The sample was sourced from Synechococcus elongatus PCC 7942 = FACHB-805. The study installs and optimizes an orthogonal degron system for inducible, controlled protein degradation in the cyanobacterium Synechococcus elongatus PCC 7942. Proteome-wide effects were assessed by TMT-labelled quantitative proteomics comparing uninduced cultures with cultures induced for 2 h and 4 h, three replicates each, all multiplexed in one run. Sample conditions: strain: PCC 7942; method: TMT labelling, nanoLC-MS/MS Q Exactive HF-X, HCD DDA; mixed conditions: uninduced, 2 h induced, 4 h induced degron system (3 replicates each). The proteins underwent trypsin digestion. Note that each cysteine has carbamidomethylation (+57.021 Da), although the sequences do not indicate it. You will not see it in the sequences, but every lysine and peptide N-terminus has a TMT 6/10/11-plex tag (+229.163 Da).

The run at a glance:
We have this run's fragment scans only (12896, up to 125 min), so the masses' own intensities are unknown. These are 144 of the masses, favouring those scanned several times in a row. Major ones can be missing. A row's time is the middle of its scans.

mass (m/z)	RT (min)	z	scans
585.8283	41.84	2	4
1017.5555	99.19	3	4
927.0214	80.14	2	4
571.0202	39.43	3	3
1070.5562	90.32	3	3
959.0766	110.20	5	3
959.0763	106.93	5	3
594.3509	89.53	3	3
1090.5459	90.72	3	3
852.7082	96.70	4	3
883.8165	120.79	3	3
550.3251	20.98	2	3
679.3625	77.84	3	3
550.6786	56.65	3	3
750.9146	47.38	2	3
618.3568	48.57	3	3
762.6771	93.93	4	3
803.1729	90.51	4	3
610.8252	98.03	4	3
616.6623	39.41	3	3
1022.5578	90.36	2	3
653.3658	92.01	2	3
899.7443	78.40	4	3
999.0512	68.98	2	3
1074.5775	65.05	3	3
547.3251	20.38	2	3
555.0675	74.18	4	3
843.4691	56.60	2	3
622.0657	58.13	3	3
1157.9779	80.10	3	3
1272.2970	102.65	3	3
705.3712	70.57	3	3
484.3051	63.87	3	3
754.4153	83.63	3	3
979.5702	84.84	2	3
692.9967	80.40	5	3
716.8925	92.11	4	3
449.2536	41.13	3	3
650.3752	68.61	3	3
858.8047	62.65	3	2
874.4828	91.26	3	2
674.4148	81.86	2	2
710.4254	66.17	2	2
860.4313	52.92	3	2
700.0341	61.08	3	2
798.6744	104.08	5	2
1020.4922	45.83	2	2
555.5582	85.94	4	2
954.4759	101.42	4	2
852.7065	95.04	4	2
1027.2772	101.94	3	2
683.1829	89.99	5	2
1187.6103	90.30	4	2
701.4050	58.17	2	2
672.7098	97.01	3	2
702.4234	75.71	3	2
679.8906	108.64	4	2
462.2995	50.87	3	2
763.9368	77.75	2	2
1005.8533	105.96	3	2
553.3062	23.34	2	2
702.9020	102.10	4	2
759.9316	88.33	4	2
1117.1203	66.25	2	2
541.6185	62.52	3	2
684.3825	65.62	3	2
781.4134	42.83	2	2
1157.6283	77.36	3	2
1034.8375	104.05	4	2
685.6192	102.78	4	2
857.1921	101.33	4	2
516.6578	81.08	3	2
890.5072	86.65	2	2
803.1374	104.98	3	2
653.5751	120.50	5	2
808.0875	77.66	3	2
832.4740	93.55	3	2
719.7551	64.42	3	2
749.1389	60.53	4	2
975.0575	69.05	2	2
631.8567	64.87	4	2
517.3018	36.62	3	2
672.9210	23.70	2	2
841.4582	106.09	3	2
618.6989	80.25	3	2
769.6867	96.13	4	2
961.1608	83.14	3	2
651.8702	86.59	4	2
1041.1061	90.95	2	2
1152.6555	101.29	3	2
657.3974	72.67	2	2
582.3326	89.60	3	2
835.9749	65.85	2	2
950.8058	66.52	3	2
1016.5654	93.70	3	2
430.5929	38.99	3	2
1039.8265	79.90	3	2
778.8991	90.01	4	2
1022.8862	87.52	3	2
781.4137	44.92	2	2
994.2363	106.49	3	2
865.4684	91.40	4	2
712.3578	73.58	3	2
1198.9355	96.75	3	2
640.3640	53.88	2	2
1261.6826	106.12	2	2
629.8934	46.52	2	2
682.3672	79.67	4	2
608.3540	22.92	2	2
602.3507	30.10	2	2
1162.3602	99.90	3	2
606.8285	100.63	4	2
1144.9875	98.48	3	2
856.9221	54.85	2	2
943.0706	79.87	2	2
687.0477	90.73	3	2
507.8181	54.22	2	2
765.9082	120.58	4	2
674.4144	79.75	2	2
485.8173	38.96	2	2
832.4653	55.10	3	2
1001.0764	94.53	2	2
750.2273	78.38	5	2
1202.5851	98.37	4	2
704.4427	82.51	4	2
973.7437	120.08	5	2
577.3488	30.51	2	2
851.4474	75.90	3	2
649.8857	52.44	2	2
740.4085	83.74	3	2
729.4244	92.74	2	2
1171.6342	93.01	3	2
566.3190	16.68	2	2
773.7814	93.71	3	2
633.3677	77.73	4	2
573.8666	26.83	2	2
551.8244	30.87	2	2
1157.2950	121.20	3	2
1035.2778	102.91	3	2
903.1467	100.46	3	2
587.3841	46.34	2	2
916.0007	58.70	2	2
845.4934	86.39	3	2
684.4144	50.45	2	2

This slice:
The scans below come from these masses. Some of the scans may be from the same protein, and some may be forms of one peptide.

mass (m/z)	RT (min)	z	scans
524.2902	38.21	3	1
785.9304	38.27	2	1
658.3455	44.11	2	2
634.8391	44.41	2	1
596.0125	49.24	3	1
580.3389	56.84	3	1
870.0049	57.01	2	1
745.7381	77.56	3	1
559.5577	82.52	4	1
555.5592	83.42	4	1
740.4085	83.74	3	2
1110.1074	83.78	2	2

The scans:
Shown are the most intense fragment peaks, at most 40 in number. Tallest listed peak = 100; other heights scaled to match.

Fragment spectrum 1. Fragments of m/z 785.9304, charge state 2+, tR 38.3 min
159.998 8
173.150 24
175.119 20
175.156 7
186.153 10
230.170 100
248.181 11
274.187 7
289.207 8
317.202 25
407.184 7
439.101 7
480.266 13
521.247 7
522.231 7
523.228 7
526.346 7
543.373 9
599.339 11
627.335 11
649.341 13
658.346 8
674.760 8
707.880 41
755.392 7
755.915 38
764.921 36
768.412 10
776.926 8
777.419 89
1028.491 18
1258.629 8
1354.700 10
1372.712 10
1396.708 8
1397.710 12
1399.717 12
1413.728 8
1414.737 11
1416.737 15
Sequence: SYFQSGELRVR (0.99)
Peak labels: 230.17 (tag ion), 777.42 (precursor-NH3++), 317.20 (b1), 175.12 (y1), 1028.49 (b7), 480.27 (b2), 649.34 (b9++), 599.34 (a3), 627.34 (b3), 543.37 (y4), 776.93 (precursor-H2O++), 289.21 (a1), 755.39 (b4), 274.19 (y2), 526.35 (y4-NH3)

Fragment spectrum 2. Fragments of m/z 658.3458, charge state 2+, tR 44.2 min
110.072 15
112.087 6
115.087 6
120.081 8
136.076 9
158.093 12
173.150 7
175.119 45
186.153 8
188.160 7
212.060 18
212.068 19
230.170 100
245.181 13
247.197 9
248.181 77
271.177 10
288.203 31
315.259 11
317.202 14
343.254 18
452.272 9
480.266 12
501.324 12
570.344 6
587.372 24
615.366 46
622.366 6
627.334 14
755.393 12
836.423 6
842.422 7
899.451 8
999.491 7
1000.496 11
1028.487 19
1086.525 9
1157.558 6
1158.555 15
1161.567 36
Compared with scan 1, the neutral mass is about 255.17 Da lighter. Shared peaks include scan 1's b1, b2, b3, b4, b7 and y1. Shifted by that mass: scan 1's y4 to 288.20 (y2 here).
Sequence: SYFQSGELR (0.99)
Peak labels: 230.17 (tag ion), 175.12 (y1), 288.20 (y2), 1028.49 (b7), 317.20 (b1), 627.33 (b3), 480.27 (b2), 755.39 (b4), 158.09 (y1-NH3), 1000.50 (a7), 271.18 (y2-NH3), 136.08 (Imm-Y), 452.27 (a2), 120.08 (Imm-F), 899.45 (b6), 999.49 (y8), 842.42 (b5), 112.09 (Imm-R-NH3), 836.42 (y7)

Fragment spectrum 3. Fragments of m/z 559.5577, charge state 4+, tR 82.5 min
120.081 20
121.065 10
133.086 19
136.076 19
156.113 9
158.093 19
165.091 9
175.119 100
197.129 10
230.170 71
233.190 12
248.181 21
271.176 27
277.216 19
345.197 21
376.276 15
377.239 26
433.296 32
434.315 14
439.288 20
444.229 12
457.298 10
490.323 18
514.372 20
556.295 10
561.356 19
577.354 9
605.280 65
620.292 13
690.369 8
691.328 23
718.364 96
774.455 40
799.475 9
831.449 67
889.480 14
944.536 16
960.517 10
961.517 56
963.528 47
Sequence: M(+15.99)QDAITAVINASDVQGK (0.90)
Peak labels: 230.17 (tag ion), 433.30 (y2), 691.33 (b4), 561.36 (y3), 376.28 (y1), 620.29 (b3), 556.30 (b3-CH4SO)
Probable co-eluting peptide: DMEIILR [z=2] - 175.12 (y1), 514.37 (y4), 605.28 (b3), 718.36 (b4), 774.46 (y6), 831.45 (b5), 944.54 (b6)

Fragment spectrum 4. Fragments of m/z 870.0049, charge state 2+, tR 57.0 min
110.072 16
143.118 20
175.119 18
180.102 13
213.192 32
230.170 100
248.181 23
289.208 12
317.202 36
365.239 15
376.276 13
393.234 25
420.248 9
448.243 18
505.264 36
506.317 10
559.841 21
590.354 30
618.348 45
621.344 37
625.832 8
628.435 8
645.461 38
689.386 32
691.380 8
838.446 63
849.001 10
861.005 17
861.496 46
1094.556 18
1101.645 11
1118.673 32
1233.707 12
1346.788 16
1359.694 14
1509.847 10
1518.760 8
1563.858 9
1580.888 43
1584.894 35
Sequence: YLDSSALDRLK (0.99)
Peak labels: 230.17 (tag ion), 861.50 (precursor-NH3++), 645.46 (y3), 621.34 (b3), 1118.67 (y8), 393.23 (b1), 559.84 (y8++), 1094.56 (b8), 861.01 (precursor-H2O++), 1346.79 (y10), 365.24 (a1), 376.28 (y1), 1233.71 (y9), 1101.65 (y8-NH3), 506.32 (b2), 628.44 (y3-NH3), 625.83 (b9++)

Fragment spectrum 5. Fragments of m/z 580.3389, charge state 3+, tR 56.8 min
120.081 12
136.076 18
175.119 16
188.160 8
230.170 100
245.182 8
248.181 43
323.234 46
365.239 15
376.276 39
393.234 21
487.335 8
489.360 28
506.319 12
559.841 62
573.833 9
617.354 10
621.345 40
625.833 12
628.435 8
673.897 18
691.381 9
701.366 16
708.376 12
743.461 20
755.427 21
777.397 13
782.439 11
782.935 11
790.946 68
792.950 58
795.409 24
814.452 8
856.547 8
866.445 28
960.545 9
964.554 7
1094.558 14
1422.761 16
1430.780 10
Same neutral mass as scan 4, at another charge and at about the same time. Recurring here: scan 4's b1, b2, b3, b8, b9++, y1 and y8++.
Sequence: YLDSSALDRLK (0.99)
Peak labels: 230.17 (tag ion), 559.84 (y8++), 323.23 (y3++), 621.35 (b3), 376.28 (y1), 866.45 (b6), 489.36 (y2), 795.41 (b5), 393.23 (b1), 743.46 (y4-NH3), 673.90 (y10++), 136.08 (Imm-Y), 365.24 (a1), 1094.56 (b8), 777.40 (b5-H2O), 506.32 (b2), 625.83 (b9++), 708.38 (b4), 617.35 (y9++), 628.44 (y3-NH3), 856.55 (y5-NH3), 245.18 (y2++)

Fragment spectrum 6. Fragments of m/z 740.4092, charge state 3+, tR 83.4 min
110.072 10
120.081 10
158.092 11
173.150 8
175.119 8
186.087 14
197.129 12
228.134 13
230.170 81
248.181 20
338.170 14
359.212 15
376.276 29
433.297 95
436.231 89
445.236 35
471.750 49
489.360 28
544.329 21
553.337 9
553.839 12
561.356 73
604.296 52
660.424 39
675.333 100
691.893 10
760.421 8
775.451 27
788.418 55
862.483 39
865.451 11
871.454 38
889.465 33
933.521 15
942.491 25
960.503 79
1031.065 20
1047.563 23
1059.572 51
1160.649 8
Against scan 3, the neutral mass is about 16.00 Da lighter. The peaks in common include scan 3's y1, y2 and y3. Shifted by that mass: scan 3's b3 to 604.30, b4 to 675.33.
Sequence: MQDAITAVINASDVQGK (0.99)
Peak labels: 675.33 (b4), 433.30 (y2), 230.17 (tag ion), 960.50 (b7), 561.36 (y3), 788.42 (b5), 604.30 (b3), 1059.57 (b8), 660.42 (y4), 862.48 (y6), 871.45 (b6-H2O), 889.47 (b6), 376.28 (y1), 775.45 (y5), 942.49 (b7-H2O), 1047.56 (y8), 544.33 (y3-NH3), 933.52 (y7), 186.09 (int NA), 228.13 (int IN), 158.09 (int NA-CO), 760.42 (a5), 1160.65 (y9)

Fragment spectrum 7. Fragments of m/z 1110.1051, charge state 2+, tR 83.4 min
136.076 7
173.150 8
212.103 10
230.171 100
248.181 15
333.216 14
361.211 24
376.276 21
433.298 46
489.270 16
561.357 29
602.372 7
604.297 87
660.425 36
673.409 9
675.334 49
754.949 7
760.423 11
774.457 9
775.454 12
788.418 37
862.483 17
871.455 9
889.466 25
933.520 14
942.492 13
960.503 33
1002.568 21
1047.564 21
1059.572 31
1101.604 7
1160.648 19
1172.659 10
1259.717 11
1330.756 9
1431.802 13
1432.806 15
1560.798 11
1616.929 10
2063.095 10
The same neutral mass as scan 6, in a different charge state and at about the same time. Recurring here: that scan's y2, y3, y4, y5, y6, y7, y8 and y9.
Sequence: MQDAITAVINASDVQGK (0.99)
Peak labels: 230.17 (tag ion), 604.30 (b3), 675.33 (b4), 433.30 (y2), 788.42 (b5), 660.43 (y4), 960.50 (b7), 1059.57 (b8), 561.36 (y3), 889.47 (b6), 361.21 (b1), 376.28 (y1), 1047.56 (y8), 1160.65 (y9), 862.48 (y6), 489.27 (b2), 1432.81 (y12 isotope), 933.52 (y7), 333.22 (a1), 942.49 (b7-H2O), 1431.80 (y12), 775.45 (y5), 760.42 (a5), 1259.72 (y10), 1172.66 (b9), 871.46 (b6-H2O), 1330.76 (y11), 1101.60 (precursor-NH3++)

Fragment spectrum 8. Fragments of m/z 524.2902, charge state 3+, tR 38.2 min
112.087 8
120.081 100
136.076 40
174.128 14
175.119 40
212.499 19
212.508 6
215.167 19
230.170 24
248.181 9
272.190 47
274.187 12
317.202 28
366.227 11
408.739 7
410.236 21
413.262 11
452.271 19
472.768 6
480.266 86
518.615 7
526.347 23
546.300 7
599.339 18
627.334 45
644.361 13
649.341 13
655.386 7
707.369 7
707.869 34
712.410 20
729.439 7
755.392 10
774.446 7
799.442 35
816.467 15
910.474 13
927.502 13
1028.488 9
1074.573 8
Same neutral mass as scan 1, at another charge and at about the same time. The peaks in common include that scan's b1, b2, b3, b4, b7, b9++, y1 and y2.
Sequence: SYFQSGELRVR (0.99)
Peak labels: 120.08 (Imm-F), 480.27 (b2), 272.19 (y4++), 627.33 (b3), 136.08 (Imm-Y), 175.12 (y1), 799.44 (y7-NH3), 317.20 (b1), 230.17 (tag ion), 526.35 (y4-NH3), 712.41 (y6-NH3), 452.27 (a2), 599.34 (a3), 816.47 (y7), 649.34 (b9++), 927.50 (y8-NH3), 274.19 (y2), 413.26 (y3-NH3), 755.39 (b4), 1028.49 (b7), 112.09 (Imm-R-NH3), 1074.57 (y9-NH3), 655.39 (y5-NH3), 546.30 (y9++), 518.62 (precursor-NH3+++), 729.44 (y6), 408.74 (y7++), 472.77 (y8++)

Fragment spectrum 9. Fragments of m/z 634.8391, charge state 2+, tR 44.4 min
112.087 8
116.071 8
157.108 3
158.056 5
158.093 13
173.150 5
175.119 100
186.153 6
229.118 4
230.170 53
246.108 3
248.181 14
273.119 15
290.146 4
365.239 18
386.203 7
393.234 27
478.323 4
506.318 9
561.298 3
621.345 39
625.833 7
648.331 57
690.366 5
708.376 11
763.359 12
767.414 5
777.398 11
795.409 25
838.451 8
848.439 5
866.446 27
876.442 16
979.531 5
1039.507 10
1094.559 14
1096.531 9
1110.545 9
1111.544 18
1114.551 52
Relative to scan 5, this peptide measures about 470.33 Da lighter. Recurring here: that scan's b1, b2, b3, b4, b5, b6 and b8.
Sequence: YLDSSALDR (0.99)
Peak labels: 175.12 (y1), 648.33 (y6), 230.17 (tag ion), 621.35 (b3), 393.23 (b1), 866.45 (b6), 795.41 (b5), 365.24 (a1), 876.44 (y8), 273.12 (y2-NH3), 1094.56 (b8), 158.09 (y1-NH3), 763.36 (y7), 777.40 (b5-H2O), 708.38 (b4), 506.32 (b2), 838.45 (a6), 112.09 (Imm-R-NH3), 625.83 (precursor-H2O++), 386.20 (y3-NH3), 767.41 (a5), 979.53 (b7), 848.44 (b6-H2O), 690.37 (b4-H2O), 478.32 (a2), 290.15 (y2), 229.12 (int LD), 561.30 (y5), 246.11 (int SSA), 157.11 (y1-H2O)

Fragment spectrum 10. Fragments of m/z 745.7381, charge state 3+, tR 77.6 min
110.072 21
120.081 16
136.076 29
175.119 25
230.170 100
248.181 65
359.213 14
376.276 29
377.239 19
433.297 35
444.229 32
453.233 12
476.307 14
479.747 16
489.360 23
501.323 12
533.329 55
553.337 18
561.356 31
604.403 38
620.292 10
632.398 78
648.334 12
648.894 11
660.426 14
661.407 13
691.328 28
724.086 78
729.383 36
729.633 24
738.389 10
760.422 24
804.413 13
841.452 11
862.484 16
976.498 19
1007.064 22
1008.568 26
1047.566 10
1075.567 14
Same neutral mass as scan 3, in a different charge state, but 5 min earlier. Recurring here: scan 3's b3, b4, y1, y2 and y3.
Sequence: M(+15.99)QDAITAVINASDVQGK (0.99)
Peak labels: 230.17 (tag ion), 433.30 (y2), 561.36 (y3), 376.28 (y1), 691.33 (b4), 976.50 (b7), 862.48 (y6), 660.43 (y4), 1075.57 (b8), 804.41 (b5), 1047.57 (y8), 620.29 (b3)

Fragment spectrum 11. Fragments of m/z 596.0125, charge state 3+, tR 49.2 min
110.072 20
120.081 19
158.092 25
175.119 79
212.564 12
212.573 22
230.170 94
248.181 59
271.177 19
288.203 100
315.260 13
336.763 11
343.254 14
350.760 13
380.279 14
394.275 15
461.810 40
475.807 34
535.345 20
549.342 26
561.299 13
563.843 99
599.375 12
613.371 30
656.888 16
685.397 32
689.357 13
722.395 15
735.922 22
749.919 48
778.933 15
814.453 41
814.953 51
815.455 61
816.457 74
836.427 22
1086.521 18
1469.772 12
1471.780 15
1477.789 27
Against scan 2, this peptide measures about 470.34 Da heavier. The peaks in common include that scan's y1, y2 and y7.
Sequence: LKSYFQSGELR (0.99)
Peak labels: 288.20 (y2), 230.17 (tag ion), 175.12 (y1), 749.92 (b9++), 475.81 (b4++), 685.40 (b8++), 613.37 (b6++), 549.34 (b5++), 158.09 (y1-NH3), 836.43 (y7), 120.08 (Imm-F), 271.18 (y2-NH3), 1086.52 (y9), 656.89 (b7++), 394.28 (b3++), 722.40 (y10++), 343.25 (b1), 315.26 (a1), 689.36 (y6), 561.30 (y5), 350.76 (b2++)

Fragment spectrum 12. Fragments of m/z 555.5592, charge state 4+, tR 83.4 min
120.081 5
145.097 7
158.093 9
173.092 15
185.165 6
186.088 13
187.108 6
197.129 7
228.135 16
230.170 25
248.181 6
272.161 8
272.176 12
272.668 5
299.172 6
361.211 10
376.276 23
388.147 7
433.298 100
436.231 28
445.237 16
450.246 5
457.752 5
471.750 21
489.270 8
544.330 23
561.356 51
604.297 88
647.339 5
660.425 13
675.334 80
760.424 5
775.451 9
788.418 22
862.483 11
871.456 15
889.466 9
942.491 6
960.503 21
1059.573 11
The same neutral mass as scan 6, in a different charge state and at about the same time. Shared peaks include that scan's b7, b8, y1, y2, y3, y4, y5 and y6.
Sequence: MQDAITAVINASDVQGK (0.99)
Peak labels: 433.30 (y2), 604.30 (b3), 675.33 (b4), 561.36 (y3), 230.17 (tag ion), 376.28 (y1), 544.33 (y3-NH3), 788.42 (b5), 960.50 (b7), 228.14 (int IN), 871.46 (b6-H2O), 173.09 (int TA), 660.43 (y4), 186.09 (int NA), 1059.57 (b8), 862.48 (y6), 361.21 (b1), 158.09 (int NA-CO), 889.47 (b6), 775.45 (y5), 272.16 (int TAV), 489.27 (b2), 145.10 (int TA-CO), 388.15 (int NASD), 942.49 (b7-H2O), 299.17 (int INA), 272.67 (y3-NH3++), 760.42 (a5), 647.34 (a4)

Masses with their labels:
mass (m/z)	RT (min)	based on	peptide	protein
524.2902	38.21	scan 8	SYFQSGELRVR	apcB
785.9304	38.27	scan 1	SYFQSGELRVR	apcB
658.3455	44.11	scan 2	SYFQSGELR	apcB
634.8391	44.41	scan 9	YLDSSALDR	apcB
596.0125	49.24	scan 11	LKSYFQSGELR	apcB
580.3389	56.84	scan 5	YLDSSALDRLK	apcB
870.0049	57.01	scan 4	YLDSSALDRLK	apcB
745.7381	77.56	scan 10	M(+15.99)QDAITAVINASDVQGK	apcB
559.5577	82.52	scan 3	M(+15.99)QDAITAVINASDVQGK	apcB
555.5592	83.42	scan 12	MQDAITAVINASDVQGK	apcB
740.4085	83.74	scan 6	MQDAITAVINASDVQGK	apcB
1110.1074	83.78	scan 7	MQDAITAVINASDVQGK	apcB

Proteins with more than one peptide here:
- Scans 1, 2, 3, 4, 5, 6, 7, 8, 9, 10, 11 and 12: 6 peptides of Allophycocyanin beta chain (apcB, P06113). These scans cover residues 1-39 of its 161 residues.